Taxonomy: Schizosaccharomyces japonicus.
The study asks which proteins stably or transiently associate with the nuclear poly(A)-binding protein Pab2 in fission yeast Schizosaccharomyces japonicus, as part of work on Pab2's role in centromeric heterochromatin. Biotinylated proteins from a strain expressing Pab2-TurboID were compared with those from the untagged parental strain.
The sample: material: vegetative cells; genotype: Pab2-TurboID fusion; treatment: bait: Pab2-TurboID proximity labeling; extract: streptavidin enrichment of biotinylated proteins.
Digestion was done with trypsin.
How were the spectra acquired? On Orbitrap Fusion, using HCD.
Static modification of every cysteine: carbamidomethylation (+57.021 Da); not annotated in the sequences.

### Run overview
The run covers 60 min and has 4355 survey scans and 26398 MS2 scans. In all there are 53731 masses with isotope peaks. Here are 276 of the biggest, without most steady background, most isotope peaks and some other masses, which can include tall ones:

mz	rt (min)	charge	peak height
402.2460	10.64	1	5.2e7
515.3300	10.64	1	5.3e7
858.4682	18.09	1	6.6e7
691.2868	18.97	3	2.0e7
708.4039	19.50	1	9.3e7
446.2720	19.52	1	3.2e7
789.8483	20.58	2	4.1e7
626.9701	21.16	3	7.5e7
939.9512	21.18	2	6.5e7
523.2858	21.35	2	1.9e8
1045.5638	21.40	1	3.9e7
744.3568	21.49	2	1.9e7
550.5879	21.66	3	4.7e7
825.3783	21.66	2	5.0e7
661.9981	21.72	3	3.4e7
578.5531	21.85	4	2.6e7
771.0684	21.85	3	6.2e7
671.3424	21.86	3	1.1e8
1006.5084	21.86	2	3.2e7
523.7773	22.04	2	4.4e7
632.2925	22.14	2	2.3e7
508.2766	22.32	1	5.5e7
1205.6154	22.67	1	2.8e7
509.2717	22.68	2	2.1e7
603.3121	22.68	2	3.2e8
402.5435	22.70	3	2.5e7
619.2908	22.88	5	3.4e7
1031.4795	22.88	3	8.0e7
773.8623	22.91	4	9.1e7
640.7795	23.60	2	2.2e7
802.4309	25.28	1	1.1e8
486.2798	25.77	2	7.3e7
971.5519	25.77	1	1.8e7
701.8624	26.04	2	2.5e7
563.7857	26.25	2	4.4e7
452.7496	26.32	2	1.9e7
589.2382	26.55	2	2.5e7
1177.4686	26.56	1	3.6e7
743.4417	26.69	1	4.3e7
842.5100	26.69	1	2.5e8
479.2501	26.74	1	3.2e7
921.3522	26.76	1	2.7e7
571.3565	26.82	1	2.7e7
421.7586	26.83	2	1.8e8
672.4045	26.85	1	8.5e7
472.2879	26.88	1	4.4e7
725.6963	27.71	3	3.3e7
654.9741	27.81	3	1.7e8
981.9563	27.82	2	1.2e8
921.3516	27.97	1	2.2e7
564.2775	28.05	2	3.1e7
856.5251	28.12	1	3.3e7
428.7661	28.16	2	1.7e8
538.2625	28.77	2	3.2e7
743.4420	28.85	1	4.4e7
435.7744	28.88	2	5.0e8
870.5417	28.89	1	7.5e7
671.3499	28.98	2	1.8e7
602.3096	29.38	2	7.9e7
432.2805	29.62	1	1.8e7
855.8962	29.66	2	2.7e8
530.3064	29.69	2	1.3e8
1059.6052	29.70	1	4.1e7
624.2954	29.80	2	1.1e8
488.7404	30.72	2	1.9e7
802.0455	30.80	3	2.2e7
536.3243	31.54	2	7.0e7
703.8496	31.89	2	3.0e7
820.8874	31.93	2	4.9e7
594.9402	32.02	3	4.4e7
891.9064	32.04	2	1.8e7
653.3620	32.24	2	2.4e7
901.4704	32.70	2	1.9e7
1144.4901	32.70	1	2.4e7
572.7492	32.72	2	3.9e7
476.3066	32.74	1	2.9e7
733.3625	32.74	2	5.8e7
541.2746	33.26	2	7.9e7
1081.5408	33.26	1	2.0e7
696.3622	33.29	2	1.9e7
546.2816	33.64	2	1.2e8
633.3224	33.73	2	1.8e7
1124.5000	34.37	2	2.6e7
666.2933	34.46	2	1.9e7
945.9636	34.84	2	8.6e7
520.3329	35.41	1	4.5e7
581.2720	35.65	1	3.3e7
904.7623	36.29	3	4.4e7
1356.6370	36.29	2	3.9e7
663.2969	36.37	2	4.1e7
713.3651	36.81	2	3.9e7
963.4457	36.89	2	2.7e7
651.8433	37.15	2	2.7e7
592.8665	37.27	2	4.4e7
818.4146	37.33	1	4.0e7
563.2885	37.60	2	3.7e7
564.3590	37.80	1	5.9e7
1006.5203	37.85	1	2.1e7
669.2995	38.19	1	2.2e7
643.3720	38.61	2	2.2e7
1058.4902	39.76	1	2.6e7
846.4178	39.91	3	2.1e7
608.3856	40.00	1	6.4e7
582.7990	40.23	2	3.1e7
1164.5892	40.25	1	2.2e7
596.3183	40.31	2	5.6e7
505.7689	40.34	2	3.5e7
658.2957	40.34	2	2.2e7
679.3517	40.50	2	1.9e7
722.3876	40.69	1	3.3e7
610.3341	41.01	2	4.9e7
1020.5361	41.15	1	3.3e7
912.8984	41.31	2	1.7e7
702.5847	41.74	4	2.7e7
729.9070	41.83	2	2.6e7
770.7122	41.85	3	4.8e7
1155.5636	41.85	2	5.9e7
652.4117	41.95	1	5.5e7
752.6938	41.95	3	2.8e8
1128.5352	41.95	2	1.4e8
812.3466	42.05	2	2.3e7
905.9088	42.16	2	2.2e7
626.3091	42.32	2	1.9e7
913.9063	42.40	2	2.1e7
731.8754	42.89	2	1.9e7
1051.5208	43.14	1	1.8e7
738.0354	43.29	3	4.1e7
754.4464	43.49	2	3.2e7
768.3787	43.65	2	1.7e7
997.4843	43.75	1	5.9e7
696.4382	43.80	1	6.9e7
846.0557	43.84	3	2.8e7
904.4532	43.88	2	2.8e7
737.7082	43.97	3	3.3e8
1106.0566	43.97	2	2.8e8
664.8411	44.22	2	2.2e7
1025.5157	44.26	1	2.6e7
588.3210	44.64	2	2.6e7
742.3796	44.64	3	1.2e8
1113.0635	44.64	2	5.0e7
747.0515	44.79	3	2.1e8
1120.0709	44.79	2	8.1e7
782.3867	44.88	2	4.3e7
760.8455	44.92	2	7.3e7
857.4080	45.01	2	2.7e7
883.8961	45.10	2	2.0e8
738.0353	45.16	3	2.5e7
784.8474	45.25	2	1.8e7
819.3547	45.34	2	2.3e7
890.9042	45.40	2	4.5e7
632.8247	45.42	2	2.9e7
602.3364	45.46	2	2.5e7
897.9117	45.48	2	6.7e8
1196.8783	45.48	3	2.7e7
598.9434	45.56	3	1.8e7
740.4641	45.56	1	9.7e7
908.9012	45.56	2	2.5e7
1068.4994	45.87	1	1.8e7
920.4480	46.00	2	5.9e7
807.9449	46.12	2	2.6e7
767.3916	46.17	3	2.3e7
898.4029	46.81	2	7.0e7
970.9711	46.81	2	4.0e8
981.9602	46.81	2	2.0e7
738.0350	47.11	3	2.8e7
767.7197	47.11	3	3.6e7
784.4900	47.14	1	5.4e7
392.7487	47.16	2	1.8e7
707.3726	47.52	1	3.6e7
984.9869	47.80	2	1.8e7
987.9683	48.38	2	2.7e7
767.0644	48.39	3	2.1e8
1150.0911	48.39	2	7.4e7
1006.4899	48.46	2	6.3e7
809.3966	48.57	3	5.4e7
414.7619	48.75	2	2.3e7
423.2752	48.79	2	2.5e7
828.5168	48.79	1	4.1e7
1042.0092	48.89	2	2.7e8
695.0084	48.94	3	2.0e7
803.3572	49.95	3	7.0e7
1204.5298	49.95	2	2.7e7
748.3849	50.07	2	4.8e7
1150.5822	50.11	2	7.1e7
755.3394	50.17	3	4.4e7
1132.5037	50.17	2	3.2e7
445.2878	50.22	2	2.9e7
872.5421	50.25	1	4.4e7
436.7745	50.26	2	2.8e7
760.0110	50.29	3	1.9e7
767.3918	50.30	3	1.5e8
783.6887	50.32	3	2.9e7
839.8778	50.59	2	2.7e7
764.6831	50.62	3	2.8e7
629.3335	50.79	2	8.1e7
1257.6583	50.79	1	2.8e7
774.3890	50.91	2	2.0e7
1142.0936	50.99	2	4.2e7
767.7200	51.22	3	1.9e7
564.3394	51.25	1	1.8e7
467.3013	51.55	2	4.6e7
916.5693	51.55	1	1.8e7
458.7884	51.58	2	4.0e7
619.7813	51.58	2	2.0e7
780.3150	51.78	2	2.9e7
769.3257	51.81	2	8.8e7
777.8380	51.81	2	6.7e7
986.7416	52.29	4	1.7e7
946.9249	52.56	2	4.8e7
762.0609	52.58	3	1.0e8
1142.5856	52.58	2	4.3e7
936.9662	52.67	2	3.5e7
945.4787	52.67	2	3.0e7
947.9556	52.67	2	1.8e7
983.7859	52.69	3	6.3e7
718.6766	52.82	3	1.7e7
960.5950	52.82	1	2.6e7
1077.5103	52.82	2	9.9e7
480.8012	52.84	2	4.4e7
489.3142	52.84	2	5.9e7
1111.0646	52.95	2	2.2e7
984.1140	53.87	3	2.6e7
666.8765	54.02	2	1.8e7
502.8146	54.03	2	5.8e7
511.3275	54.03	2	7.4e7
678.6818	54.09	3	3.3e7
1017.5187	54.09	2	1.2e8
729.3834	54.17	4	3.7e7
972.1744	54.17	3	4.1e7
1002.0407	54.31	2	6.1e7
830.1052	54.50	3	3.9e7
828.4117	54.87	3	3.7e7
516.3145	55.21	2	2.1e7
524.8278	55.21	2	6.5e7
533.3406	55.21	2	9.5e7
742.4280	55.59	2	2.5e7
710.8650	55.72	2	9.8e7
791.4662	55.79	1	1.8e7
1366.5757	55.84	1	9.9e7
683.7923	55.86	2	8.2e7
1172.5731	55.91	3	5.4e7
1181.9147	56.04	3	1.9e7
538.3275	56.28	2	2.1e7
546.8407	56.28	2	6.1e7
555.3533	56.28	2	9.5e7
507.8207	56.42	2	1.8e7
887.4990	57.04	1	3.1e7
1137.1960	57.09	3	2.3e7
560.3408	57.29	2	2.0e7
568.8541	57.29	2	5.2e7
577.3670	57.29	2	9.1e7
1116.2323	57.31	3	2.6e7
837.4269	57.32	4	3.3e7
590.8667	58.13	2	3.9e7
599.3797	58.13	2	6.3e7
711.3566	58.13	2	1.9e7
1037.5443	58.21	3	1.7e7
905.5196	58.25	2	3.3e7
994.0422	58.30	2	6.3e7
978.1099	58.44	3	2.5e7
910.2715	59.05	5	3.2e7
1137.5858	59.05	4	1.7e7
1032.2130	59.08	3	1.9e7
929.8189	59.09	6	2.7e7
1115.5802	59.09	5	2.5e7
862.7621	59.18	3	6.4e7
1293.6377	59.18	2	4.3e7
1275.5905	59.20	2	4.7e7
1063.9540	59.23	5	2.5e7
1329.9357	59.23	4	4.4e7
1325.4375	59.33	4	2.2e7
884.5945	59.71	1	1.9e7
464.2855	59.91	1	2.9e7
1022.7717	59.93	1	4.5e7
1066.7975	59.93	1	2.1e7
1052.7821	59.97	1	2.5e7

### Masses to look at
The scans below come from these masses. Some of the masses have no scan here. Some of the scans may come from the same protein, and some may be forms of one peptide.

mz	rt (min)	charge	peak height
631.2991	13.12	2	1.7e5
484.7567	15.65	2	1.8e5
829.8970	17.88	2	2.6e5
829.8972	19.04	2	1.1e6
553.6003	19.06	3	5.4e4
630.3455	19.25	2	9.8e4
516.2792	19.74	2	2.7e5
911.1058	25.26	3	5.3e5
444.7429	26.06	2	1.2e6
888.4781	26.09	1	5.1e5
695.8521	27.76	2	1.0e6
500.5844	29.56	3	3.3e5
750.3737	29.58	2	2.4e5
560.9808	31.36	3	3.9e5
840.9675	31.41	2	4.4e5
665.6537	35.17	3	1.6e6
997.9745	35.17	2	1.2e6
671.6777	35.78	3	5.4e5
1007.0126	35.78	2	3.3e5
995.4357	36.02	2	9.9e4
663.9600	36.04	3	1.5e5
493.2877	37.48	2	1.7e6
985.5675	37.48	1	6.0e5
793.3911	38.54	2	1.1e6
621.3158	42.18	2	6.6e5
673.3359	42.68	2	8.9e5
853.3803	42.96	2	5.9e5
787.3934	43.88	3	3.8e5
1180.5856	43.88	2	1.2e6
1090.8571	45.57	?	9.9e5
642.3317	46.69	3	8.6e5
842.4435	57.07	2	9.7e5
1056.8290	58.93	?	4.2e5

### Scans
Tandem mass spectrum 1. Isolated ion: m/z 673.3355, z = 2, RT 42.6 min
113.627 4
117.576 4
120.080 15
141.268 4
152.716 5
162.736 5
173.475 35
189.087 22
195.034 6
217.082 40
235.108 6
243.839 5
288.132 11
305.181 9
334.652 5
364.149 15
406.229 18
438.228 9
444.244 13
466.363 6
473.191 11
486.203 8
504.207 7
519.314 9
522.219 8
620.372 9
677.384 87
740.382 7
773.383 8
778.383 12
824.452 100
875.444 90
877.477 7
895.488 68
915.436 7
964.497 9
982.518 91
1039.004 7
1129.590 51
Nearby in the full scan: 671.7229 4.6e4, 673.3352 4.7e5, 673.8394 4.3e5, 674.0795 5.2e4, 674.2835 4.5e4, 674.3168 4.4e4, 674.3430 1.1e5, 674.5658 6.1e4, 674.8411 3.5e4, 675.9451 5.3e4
Best match: SEFSAFGTITSAK
Probability: 99%
Not ruled out: -
Source protein: Polyadenylate-binding protein (pabp, B6K6T8)
Annotation:
305.181  y3
406.229  y4
519.314  y5
677.384  y7
824.452  y8
895.488  y9
982.518  y10
1129.590  y11
217.082  b2
364.149  b3
522.219  b5
877.477  y9-H2O
504.207  b5-H2O
189.087  a2
235.108  int. FS
120.080  immonium F

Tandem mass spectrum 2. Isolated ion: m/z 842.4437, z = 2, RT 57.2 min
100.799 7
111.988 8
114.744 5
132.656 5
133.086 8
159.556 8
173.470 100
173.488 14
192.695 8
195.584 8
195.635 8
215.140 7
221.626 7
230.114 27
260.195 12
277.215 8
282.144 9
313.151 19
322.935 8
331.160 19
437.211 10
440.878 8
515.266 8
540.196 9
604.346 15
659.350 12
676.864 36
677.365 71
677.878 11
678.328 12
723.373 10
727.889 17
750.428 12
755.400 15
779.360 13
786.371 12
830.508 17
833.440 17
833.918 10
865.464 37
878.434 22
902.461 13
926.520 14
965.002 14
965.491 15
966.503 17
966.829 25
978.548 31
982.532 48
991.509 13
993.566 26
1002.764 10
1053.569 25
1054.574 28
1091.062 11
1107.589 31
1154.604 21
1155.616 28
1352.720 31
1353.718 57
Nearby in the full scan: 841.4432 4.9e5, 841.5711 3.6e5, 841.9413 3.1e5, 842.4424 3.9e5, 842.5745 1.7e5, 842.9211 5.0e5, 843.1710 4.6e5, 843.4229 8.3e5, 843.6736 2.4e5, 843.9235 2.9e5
Best match: TGATPTTAGGLFSNFLK picked at isotope +1
Probability: 90%
Not ruled out: -
Source protein: Nucleoporin Nup61 (nup61, B6K6F2)
Annotation:
260.195  y2
755.400  y6
982.532  y9
1053.569  y10
1154.604  y11
1352.720  y13
676.864  y13^2
230.114  b3
331.160  b4
965.491  y9-NH3
313.151  b4-H2O
833.440  prec-NH3^2
677.365  y13^2 iso1
966.503  y9-NH3 iso1
1054.574  y10 iso1
1155.616  y11 iso1
1353.718  y13 iso1

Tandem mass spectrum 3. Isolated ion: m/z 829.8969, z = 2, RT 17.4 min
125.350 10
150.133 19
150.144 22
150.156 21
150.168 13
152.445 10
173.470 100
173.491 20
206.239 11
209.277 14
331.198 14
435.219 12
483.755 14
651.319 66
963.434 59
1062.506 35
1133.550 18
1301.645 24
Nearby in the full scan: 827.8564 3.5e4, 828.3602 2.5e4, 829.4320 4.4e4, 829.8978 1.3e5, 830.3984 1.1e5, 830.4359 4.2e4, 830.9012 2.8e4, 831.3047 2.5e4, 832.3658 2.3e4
Best match: EVEPAAVSNSENTPSK
Probability: 90%
Not ruled out: -
Source protein: Nucleoporin Nup61 (nup61, B6K6F2)
Annotation:
331.198  y3
963.434  y9
1062.506  y10
1133.550  y11
1301.645  y13
651.319  y13^2

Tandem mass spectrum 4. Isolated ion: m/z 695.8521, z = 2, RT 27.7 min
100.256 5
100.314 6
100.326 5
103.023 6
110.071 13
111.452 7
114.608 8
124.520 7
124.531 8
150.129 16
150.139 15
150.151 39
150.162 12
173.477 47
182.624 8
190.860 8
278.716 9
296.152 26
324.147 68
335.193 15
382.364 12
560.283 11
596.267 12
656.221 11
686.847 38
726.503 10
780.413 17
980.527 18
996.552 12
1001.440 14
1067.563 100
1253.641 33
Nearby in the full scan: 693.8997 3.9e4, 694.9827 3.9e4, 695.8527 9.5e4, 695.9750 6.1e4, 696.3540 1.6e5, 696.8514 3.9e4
Best match: HWSSISSASITSK
Probability: 90%
Not ruled out: -
Source protein: Nucleoporin Nup61 (nup61, B6K6F2)
Annotation:
335.193  y3
780.413  y8
980.527  y10
1067.563  y11
1253.641  y12
324.147  b2
296.152  a2
686.847  prec-H2O^2
110.071  immonium H

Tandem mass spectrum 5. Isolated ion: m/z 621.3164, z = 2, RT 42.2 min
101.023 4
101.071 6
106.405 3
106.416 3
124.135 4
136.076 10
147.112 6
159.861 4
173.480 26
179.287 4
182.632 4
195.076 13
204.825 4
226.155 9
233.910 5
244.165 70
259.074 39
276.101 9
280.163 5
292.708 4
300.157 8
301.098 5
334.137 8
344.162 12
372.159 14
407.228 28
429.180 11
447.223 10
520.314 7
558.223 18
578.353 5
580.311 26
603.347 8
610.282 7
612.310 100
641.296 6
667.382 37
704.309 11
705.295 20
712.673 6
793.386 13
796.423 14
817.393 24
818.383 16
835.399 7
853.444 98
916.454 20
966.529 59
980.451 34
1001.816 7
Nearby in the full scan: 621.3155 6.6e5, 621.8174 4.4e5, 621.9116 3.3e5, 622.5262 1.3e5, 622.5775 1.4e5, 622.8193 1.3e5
Best match: QM[Oxidation]IGEFLYPK
Probability: 99%
Not ruled out: -
Source protein: Polyadenylate-binding protein (pabp, B6K6T8)
Annotation:
147.112  y1
244.165  y2
407.228  y3
520.314  y4
667.382  y5
796.423  y6
853.444  y7
966.529  y8
276.101  b2
835.399  b7
226.155  y2-H2O
259.074  b2-NH3
372.159  b3-NH3
429.180  b4-NH3
558.223  b5-NH3
704.309  b6-H2O
705.295  b6-NH3
817.393  b7-H2O
980.451  b8-H2O
101.071  a1
612.310  prec-H2O^2
300.157  int. IGE
334.137  int. GEF
447.223  int. IGEF
136.076  immonium Y

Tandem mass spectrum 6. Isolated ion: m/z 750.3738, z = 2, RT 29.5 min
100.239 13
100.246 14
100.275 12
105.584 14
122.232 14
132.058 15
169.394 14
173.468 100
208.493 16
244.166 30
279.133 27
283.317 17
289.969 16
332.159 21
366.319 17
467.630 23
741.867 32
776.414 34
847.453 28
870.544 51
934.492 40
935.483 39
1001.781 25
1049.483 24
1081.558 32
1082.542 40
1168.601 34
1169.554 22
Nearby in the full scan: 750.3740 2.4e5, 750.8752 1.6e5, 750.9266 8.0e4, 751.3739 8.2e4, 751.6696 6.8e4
Best match: PSFSFSATSSEKPK
Probability: 90%
Not ruled out: -
Source protein: Nucleoporin Nup61 (nup61, B6K6F2)
Annotation:
244.166  y2
776.414  y7
847.453  y8
934.492  y9
1081.558  y10
1168.601  y11
332.159  b3
741.867  prec-NH3^2

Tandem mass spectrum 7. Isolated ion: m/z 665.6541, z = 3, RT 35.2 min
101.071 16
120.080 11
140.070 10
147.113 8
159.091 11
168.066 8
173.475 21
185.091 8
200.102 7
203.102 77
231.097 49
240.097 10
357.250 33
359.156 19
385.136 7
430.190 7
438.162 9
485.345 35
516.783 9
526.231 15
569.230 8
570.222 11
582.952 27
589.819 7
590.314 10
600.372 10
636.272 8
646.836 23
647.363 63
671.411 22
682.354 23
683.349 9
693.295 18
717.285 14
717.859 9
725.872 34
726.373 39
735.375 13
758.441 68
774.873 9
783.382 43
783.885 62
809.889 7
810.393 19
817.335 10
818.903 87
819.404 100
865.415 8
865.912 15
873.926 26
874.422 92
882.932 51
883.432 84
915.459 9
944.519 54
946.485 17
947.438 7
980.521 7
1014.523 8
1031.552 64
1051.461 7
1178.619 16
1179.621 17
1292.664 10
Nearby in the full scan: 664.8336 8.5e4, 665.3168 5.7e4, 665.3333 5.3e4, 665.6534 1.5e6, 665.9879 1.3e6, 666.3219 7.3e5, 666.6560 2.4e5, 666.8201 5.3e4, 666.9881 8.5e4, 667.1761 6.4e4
Best match: TEQADSANFSWSADKPIK
Probability: 99%
Not ruled out: -
Source protein: Nucleoporin Nup61 (nup61, B6K6F2)
Annotation:
147.113  y1
357.250  y3
485.345  y4
600.372  y5
671.411  y6
758.441  y7
944.519  y8
1031.552  y9
1178.619  y10
589.819  y10^2
1292.664  y11
646.836  y11^2
682.354  y12^2
725.872  y13^2
783.382  y14^2
818.903  y15^2
882.932  y16^2
231.097  b2
359.156  b3
430.190  b4
817.335  b8
1014.523  y9-NH3
774.873  y14-NH3^2
809.889  y15-H2O^2
810.393  y15-NH3^2
873.926  y16-H2O^2
874.422  y16-NH3^2
203.102  a2
200.102  int. QA
101.071  immonium Q
120.080  immonium F
159.091  immonium W
726.373  y13^2 iso1
783.885  y14^2 iso1
819.404  y15^2 iso1
883.432  y16^2 iso1
1179.621  y10 iso1

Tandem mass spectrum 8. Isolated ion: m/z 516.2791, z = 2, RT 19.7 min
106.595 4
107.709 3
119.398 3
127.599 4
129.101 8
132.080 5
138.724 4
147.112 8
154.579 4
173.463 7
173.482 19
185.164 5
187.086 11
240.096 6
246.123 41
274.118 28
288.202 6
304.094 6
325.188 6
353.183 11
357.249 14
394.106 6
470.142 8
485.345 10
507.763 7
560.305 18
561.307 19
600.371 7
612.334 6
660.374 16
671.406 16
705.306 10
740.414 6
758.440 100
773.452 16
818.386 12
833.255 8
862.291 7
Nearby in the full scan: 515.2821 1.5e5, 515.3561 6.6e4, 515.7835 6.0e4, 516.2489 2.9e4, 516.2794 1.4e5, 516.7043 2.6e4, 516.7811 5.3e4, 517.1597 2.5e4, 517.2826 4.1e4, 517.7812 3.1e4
Against scan 7, this peptide measures about 963.40 Da lighter. The peaks in common include that scan's y1, y3, y4, y5, y6 and y7.
Best match: SWSADKPIK
Probability: 99%
Not ruled out: -
Source protein: Nucleoporin Nup61 (nup61, B6K6F2)
Annotation:
147.112  y1
357.249  y3
485.345  y4
600.371  y5
671.406  y6
758.440  y7
274.118  b2
129.101  y1-H2O
246.123  a2
507.763  prec-NH3^2

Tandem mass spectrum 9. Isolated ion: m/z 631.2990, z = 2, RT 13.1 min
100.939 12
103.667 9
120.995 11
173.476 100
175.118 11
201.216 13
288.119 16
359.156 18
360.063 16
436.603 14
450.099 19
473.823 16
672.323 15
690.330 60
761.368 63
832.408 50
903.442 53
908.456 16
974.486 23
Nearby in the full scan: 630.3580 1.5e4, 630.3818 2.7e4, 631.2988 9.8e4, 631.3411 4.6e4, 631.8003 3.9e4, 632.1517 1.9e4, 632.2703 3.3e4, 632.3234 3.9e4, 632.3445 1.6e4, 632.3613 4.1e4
Best match: TDAAAAAPSEETK
Probability: 90%
Not ruled out: -
Source protein: Polyadenylate-binding protein (pabp, B6K6T8)
Annotation:
690.330  y6
761.368  y7
832.408  y8
903.442  y9
974.486  y10
288.119  b3
359.156  b4
672.323  y6-H2O

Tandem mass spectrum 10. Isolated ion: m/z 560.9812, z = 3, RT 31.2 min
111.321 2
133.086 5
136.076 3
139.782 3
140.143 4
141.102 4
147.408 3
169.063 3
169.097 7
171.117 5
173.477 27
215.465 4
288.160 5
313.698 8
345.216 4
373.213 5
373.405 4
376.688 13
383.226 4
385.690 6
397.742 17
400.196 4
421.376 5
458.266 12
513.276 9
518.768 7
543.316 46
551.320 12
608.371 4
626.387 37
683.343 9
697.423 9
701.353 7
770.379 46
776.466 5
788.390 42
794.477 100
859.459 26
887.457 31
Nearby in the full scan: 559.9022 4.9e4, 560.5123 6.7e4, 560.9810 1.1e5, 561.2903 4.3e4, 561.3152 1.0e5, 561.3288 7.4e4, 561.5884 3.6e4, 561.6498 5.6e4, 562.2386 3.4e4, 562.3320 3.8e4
Best match: RNEISTSVPAPIATPK
Probability: 99%
Not ruled out: -
Source protein: Nucleoporin Nup61 (nup61, B6K6F2)
Annotation:
345.216  y3
626.387  y6
313.698  y6^2
697.423  y7
794.477  y8
397.742  y8^2
400.196  b3
513.276  b4
701.353  b6
788.390  b7
887.457  b8
608.371  y6-H2O
776.466  y8-H2O
683.343  b6-H2O
770.379  b7-H2O
385.690  b7-H2O^2
859.459  a8
141.102  int. PA-CO
169.097  int. PA
383.226  int. PIAT
551.320  int. PAPIAT

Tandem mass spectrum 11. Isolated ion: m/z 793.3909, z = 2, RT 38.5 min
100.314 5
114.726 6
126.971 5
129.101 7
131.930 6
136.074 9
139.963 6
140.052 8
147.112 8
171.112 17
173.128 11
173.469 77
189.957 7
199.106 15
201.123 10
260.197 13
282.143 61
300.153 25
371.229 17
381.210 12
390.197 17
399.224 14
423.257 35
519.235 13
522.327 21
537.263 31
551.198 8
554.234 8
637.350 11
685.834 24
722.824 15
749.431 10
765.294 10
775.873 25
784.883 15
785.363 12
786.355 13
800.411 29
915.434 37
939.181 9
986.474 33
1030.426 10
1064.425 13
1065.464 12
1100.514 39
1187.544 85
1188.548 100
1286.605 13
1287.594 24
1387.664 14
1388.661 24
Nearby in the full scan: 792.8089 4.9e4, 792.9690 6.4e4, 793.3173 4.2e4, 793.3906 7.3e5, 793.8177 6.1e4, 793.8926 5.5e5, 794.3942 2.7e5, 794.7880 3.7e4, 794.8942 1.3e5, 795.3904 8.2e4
Best match: PTTVSNADYDVYLK
Probability: 99%
Not ruled out: -
Source protein: Nucleoporin Nup61 (nup61, B6K6F2)
Annotation:
147.112  y1
260.197  y2
423.257  y3
522.327  y4
637.350  y5
800.411  y6
915.434  y7
986.474  y8
1100.514  y9
1187.544  y10
1286.605  y11
1387.664  y12
199.106  b2
300.153  b3
399.224  b4
786.355  b8
129.101  y1-H2O
282.143  b3-H2O
381.210  b4-H2O
171.112  a2
371.229  a4
173.128  int. TV-CO
201.123  int. TV
136.074  immonium Y
1188.548  y10 iso1

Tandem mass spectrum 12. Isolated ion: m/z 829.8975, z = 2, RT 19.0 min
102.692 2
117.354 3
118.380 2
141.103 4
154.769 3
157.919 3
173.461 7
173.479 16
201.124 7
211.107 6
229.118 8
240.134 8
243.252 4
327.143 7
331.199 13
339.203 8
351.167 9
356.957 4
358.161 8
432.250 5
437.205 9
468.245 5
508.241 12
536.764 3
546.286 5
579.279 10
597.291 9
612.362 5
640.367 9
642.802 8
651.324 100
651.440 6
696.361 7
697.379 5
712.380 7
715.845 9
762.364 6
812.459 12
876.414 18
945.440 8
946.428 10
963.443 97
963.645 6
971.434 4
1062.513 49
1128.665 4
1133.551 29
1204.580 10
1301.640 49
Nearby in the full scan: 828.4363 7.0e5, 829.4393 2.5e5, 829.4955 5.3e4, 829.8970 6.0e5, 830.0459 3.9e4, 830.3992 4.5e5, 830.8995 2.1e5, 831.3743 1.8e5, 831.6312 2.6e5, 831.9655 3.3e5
The same precursor as scan 3, but 2 min later. Recurring here: scan 3's y3, y9, y10, y11, y13 and y13^2.
Best match: EVEPAAVSNSENTPSK
Probability: 99%
Not ruled out: -
Source protein: Nucleoporin Nup61 (nup61, B6K6F2)
Annotation:
331.199  y3
432.250  y4
546.286  y5
762.364  y7
876.414  y8
963.443  y9
1062.513  y10
1133.551  y11
1204.580  y12
1301.640  y13
651.324  y13^2
715.845  y14^2
229.118  b2
358.161  b3
597.291  b6
696.361  b7
945.440  y9-H2O
642.802  y13-NH3^2
211.107  b2-H2O
437.205  b4-H2O
508.241  b5-H2O
579.279  b6-H2O
201.124  a2
240.134  int. PAA
339.203  int. PAAV

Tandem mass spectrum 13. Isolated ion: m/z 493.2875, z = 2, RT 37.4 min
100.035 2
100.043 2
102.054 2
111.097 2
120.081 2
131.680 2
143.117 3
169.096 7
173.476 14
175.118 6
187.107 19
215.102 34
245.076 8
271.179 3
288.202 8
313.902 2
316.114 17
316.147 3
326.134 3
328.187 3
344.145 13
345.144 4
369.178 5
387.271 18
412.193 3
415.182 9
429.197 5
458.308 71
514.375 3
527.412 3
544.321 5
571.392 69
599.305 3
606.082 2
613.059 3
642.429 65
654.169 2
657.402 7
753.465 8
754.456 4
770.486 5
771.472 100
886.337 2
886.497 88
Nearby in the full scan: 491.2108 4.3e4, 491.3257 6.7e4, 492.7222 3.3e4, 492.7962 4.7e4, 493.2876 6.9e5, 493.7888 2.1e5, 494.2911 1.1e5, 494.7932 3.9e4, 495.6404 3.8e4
Best match: VDEALAVLR
Probability: 99%
Not ruled out: -
Source protein: Polyadenylate-binding protein (pabp, B6K6T8)
Annotation:
175.118  y1
288.202  y2
387.271  y3
458.308  y4
571.392  y5
642.429  y6
771.472  y7
886.497  y8
215.102  b2
344.145  b3
415.182  b4
599.305  b6
271.179  y2-NH3
753.465  y7-H2O
326.134  b3-H2O
187.107  a2
316.147  a3
245.076  int. DE
316.114  int. DEA
429.197  int. DEAL
102.054  immonium E

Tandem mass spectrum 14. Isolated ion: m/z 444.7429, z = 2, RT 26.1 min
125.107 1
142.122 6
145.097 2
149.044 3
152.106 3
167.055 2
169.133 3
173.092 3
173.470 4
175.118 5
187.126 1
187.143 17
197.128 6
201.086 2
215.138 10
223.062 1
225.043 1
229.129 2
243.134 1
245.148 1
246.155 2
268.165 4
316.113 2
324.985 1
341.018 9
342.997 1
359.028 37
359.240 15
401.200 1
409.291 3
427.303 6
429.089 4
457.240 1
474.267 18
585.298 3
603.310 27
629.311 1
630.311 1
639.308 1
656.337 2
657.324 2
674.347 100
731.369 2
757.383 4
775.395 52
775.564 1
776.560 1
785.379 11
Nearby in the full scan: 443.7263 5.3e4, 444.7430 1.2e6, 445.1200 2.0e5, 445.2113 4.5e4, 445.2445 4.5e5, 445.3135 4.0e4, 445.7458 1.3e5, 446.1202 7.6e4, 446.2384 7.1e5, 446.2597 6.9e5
Best match: LTAEDLAR
Probability: 99%
Not ruled out: -
Source protein: Polyadenylate-binding protein (pabp, B6K6T8)
Annotation:
175.118  y1
246.155  y2
359.240  y3
474.267  y4
603.310  y5
674.347  y6
775.395  y7
215.138  b2
229.129  y2-NH3
457.240  y4-NH3
585.298  y5-H2O
656.337  y6-H2O
657.324  y6-NH3
757.383  y7-H2O
197.128  b2-H2O
268.165  b3-H2O
187.143  a2
145.097  int. TA-CO
173.092  int. TA
201.086  int. AE
316.113  int. AED

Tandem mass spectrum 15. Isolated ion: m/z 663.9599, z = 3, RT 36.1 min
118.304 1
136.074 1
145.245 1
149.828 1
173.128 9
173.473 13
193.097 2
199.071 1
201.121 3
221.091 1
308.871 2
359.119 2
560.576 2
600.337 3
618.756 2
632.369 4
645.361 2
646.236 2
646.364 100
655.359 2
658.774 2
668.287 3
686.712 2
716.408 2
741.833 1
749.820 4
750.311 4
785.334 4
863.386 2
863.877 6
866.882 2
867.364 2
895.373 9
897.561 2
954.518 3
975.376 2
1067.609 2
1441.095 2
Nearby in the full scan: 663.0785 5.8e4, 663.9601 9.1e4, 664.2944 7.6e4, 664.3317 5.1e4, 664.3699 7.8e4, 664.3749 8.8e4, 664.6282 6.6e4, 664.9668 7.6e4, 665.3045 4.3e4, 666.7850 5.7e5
Best match: SLGYAYVNFHNM[Oxidation]EDGEK
Probability: 90%
Not ruled out: -
Source protein: Polyadenylate-binding protein (pabp, B6K6T8)
Annotation:
975.376  y8
618.756  y10^2
668.287  y11^2
749.820  y12^2
785.334  y13^2
866.882  y14^2
895.373  y15^2
201.121  b2
173.128  a2
136.074  immonium Y

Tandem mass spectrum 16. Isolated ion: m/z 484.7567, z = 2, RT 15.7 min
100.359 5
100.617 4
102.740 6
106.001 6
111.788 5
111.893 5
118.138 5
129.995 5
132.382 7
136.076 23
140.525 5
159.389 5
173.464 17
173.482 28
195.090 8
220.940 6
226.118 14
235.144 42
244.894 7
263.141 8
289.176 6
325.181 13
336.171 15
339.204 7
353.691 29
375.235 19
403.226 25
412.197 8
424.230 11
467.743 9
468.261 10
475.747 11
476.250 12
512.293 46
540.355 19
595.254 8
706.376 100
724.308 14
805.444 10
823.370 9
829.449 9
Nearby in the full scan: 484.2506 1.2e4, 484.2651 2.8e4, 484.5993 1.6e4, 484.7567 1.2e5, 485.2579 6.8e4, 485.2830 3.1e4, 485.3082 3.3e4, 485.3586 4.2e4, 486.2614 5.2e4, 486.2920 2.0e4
Best match: YVGHHISR
Probability: 99%
Not ruled out: -
Source protein: Polyadenylate-binding protein (pabp, B6K6T8)
Annotation:
375.235  y3
512.293  y4
325.181  y5^2
706.376  y6
353.691  y6^2
805.444  y7
403.226  y7^2
263.141  b2
235.144  a2
475.747  prec-H2O^2
195.090  int. GH
136.076  immonium Y
476.250  prec-H2O^2 iso1

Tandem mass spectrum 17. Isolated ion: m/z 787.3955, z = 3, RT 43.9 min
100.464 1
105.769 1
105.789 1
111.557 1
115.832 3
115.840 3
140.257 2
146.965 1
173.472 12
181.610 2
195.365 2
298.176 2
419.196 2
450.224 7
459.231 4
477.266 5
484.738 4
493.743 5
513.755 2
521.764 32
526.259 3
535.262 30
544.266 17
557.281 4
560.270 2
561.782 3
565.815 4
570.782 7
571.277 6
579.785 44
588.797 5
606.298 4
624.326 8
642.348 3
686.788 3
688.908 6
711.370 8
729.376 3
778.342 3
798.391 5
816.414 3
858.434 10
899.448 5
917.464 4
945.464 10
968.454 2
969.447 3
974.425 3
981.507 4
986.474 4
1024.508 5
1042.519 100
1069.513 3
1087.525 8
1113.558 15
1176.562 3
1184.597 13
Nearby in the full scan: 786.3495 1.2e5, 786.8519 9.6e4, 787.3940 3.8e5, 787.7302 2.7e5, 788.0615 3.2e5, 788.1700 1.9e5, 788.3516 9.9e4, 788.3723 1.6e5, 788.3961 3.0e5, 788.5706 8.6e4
Best match: LPSVSSASSTSTAAAPSFSFGATTK
Probability: 99%
Not ruled out: -
Source protein: Nucleoporin Nup61 (nup61, B6K6F2)
Annotation:
477.266  y5
624.326  y6
711.370  y7
858.434  y8
945.464  y9
1042.519  y10
521.764  y10^2
1113.558  y11
557.281  y11^2
1184.597  y12
298.176  b3
642.348  b7
729.376  b8
816.414  b9
917.464  b10
1176.562  b13
1024.508  y10-H2O
798.391  b9-H2O
899.448  b10-H2O
986.474  b11-H2O
1087.525  b12-H2O

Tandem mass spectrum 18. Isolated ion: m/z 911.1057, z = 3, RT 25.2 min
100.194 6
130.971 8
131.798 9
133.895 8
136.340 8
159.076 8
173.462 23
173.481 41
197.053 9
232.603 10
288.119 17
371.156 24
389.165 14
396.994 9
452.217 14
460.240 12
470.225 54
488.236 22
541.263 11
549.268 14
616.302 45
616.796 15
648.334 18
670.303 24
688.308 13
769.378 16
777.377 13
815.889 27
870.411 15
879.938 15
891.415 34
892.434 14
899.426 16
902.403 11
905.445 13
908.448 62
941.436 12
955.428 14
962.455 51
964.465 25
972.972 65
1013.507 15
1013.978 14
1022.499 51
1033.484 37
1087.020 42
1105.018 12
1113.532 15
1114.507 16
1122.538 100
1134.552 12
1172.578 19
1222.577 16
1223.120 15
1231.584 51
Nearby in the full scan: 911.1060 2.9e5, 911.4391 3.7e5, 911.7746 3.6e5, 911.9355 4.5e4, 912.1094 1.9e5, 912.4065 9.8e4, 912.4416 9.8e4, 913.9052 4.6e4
Best match: SAETVAEVEGKPTSNPTAANEVNNSSK
Probability: 99%
Not ruled out: -
Source protein: Polyadenylate-binding protein (pabp, B6K6T8)
Annotation:
549.268  y5
648.334  y6
777.377  y7
891.415  y8
962.455  y9
1033.484  y10
1134.552  y11
1231.584  y12
616.302  y12^2
815.889  y16^2
879.938  y17^2
908.448  y18^2
972.972  y19^2
1022.499  y20^2
1087.020  y21^2
1122.538  y22^2
1222.577  y24^2
159.076  b2
288.119  b3
389.165  b4
488.236  b5
688.308  b7
899.426  y18-H2O^2
964.465  y19-NH3^2
1013.507  y20-H2O^2
1013.978  y20-NH3^2
1113.532  y22-H2O^2
371.156  b4-H2O
470.225  b5-H2O
541.263  b6-H2O
670.303  b7-H2O
769.378  b8-H2O
955.428  b10-H2O
460.240  a5
905.445  prec-NH3^3

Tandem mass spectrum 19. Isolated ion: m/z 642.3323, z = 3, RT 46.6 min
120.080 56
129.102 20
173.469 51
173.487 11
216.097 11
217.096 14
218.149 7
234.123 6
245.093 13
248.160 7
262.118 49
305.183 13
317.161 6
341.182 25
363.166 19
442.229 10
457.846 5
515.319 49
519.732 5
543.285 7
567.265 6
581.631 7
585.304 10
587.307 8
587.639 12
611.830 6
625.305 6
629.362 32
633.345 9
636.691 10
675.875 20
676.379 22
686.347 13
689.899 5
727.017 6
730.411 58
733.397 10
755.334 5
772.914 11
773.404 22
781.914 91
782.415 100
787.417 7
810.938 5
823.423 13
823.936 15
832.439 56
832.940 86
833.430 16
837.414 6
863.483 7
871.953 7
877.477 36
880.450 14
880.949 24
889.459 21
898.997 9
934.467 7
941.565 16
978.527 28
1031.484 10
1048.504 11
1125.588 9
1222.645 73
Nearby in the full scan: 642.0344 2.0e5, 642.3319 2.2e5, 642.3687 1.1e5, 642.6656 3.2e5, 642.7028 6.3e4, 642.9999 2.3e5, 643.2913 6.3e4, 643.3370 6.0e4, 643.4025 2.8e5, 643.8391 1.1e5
Best match: FNTPDKPFTFTNPLSAK
Probability: 99%
Not ruled out: -
Source protein: Nucleoporin Nup61 (nup61, B6K6F2)
Annotation:
218.149  y2
305.183  y3
515.319  y5
629.362  y6
730.411  y7
877.477  y8
978.527  y9
1125.588  y10
1222.645  y11
611.830  y11^2
675.875  y12^2
781.914  y14^2
832.439  y15^2
889.459  y16^2
262.118  b2
363.166  b3
1048.504  b9
129.102  y1-H2O
772.914  y14-H2O^2
773.404  y14-NH3^2
880.450  y16-H2O^2
245.093  b2-NH3
1031.484  b9-NH3
234.123  a2
216.097  int. NT
341.182  int. PDK
442.229  int. TPDK
585.304  int. PDKPF
686.347  int. PDKPFT
120.080  immonium F
676.379  y12^2 iso1
782.415  y14^2 iso1
832.940  y15^2 iso1
880.949  y16-H2O^2 iso1

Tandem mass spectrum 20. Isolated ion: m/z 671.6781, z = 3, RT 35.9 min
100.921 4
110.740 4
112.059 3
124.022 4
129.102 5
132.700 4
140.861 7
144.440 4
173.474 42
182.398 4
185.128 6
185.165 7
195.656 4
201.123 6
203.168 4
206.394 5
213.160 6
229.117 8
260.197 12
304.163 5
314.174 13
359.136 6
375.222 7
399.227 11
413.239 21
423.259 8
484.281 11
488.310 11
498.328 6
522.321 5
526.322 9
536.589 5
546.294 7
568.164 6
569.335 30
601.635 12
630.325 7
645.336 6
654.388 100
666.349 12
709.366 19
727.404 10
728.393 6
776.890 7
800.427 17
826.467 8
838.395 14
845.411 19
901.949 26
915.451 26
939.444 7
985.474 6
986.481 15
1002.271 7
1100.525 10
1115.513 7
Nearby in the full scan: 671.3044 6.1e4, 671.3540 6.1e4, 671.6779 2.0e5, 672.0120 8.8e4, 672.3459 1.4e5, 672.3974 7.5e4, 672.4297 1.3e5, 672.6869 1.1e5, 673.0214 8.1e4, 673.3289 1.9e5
Compared with scan 11, the neutral mass is about 427.25 Da heavier. Shared peaks include scan 11's y2, y3, y4, y6, y7, y8 and y9. Shifted by that mass: scan 11's b3 to 727.404 (b7 here), b4 to 826.467 (b8 here).
Best match: VEAKPTTVSNADYDVYLK
Probability: 99%
Not ruled out: -
Source protein: Nucleoporin Nup61 (nup61, B6K6F2)
Annotation:
260.197  y2
423.259  y3
522.321  y4
800.427  y6
915.451  y7
986.481  y8
1100.525  y9
229.117  b2
727.404  b7
826.467  b8
129.102  y1-H2O
201.123  a2

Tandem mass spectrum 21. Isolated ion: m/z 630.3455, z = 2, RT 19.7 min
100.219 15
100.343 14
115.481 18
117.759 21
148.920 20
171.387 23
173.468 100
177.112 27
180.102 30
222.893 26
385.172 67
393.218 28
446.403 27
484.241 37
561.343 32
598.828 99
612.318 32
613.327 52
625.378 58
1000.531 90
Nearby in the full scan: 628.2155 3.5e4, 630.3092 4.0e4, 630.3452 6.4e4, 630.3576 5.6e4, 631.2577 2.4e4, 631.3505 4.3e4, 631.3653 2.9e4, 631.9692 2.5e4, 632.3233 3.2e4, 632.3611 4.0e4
Best match: no peptide assigned

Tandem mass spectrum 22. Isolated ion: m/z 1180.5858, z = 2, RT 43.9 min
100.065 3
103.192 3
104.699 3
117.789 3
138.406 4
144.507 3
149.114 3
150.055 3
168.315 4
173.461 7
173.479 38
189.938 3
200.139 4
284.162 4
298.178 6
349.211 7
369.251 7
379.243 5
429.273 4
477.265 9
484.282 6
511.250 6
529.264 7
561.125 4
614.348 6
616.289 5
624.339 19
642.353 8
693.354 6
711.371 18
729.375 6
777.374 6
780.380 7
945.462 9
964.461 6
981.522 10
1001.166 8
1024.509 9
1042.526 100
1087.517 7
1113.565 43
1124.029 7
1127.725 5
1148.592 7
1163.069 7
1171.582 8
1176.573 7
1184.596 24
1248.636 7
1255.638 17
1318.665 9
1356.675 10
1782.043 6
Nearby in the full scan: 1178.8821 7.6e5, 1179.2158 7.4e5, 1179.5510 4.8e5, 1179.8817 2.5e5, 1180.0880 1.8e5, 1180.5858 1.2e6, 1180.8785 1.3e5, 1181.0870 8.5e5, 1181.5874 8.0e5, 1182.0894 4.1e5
Same neutral mass as scan 17, in a different charge state and at about the same time. Recurring here: that scan's b13, y5, y6, y7, y9, y10, y11 and y12.
Best match: LPSVSSASSTSTAAAPSFSFGATTK
Probability: 99%
Not ruled out: -
Source protein: Nucleoporin Nup61 (nup61, B6K6F2)
Annotation:
349.211  y3
477.265  y5
624.339  y6
711.371  y7
945.462  y9
1042.526  y10
1113.565  y11
1184.596  y12
1255.638  y13
1356.675  y14
1124.029  y24^2
298.178  b3
484.282  b5
642.353  b7
729.375  b8
1176.573  b13
1318.665  b15
693.354  y7-H2O
1024.509  y10-H2O
379.243  b4-H2O
1087.517  b12-H2O
1148.592  a13
1171.582  prec-H2O^2
284.162  int. PSV
529.264  int. PSVSSA

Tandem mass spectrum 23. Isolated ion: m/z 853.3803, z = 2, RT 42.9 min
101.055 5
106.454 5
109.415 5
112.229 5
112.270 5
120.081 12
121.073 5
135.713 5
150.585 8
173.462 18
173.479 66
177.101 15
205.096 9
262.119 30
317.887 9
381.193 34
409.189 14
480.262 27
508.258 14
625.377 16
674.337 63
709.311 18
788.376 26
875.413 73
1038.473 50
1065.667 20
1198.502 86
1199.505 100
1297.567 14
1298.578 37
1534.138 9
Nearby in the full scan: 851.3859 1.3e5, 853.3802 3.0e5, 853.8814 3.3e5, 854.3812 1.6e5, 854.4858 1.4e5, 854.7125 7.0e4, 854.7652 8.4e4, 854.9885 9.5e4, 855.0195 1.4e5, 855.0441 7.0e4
Best match: GFGFVCYSNPEEATK
Probability: 99%
Not ruled out: -
Source protein: Polyadenylate-binding protein (pabp, B6K6T8)
Annotation:
674.337  y6
788.376  y7
875.413  y8
1038.473  y9
1198.502  y10
1297.567  y11
205.096  b2
262.119  b3
409.189  b4
508.258  b5
177.101  a2
381.193  a4
480.262  a5
120.081  immonium F
1199.505  y10 iso1

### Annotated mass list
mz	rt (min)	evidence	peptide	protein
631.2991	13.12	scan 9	TDAAAAAPSEETK	pabp
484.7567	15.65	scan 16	YVGHHISR	pabp
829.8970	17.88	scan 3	EVEPAAVSNSENTPSK	nup61
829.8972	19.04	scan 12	EVEPAAVSNSENTPSK	nup61
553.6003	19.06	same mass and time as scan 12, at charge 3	EVEPAAVSNSENTPSK	nup61
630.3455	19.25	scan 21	unlabelled	-
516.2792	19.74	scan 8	SWSADKPIK	nup61
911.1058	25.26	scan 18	SAETVAEVEGKPTSNPTAANEVNNSSK	pabp
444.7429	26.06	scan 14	LTAEDLAR	pabp
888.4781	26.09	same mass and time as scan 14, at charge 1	LTAEDLAR	pabp
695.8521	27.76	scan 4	HWSSISSASITSK	nup61
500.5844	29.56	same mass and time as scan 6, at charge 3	PSFSFSATSSEKPK	nup61
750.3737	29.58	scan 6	PSFSFSATSSEKPK	nup61
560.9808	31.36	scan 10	RNEISTSVPAPIATPK	nup61
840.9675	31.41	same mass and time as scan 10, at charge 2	RNEISTSVPAPIATPK	nup61
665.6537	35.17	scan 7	TEQADSANFSWSADKPIK	nup61
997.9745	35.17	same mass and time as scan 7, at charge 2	TEQADSANFSWSADKPIK	nup61
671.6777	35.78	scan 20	VEAKPTTVSNADYDVYLK	nup61
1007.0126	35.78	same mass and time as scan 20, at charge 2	VEAKPTTVSNADYDVYLK	nup61
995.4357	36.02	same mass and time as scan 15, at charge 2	SLGYAYVNFHNM[Oxidation]EDGEK	pabp
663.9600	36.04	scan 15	SLGYAYVNFHNM[Oxidation]EDGEK	pabp
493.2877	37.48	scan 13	VDEALAVLR	pabp
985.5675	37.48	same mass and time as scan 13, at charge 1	VDEALAVLR	pabp
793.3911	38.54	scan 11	PTTVSNADYDVYLK	nup61
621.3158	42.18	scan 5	QM[Oxidation]IGEFLYPK	pabp
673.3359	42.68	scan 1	SEFSAFGTITSAK	pabp
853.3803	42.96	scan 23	GFGFVCYSNPEEATK	pabp
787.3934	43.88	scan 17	LPSVSSASSTSTAAAPSFSFGATTK	nup61
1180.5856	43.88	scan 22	LPSVSSASSTSTAAAPSFSFGATTK	nup61
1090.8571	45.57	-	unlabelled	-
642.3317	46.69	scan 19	FNTPDKPFTFTNPLSAK	nup61
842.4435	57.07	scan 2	TGATPTTAGGLFSNFLK picked at isotope +1	nup61
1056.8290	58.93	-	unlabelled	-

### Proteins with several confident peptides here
- Scans 1, 5, 9, 13, 14, 15, 16, 18 and 23: 9 peptides of Polyadenylate-binding protein (pabp, B6K6T8). These scans cover residues 9-48, 109-125, 228-235, 371-383, 394-408, 543-550, 558-567 and 605-613 of its 621 residues.
- Scans 2, 3, 4, 6, 7, 8, 10, 11, 12, 17, 19, 20 and 22: 11 peptides of Nucleoporin Nup61 (nup61, B6K6F2). These scans cover residues 50-66, 79-96, 130-158, 194-232 and 243-293 of its 489 residues.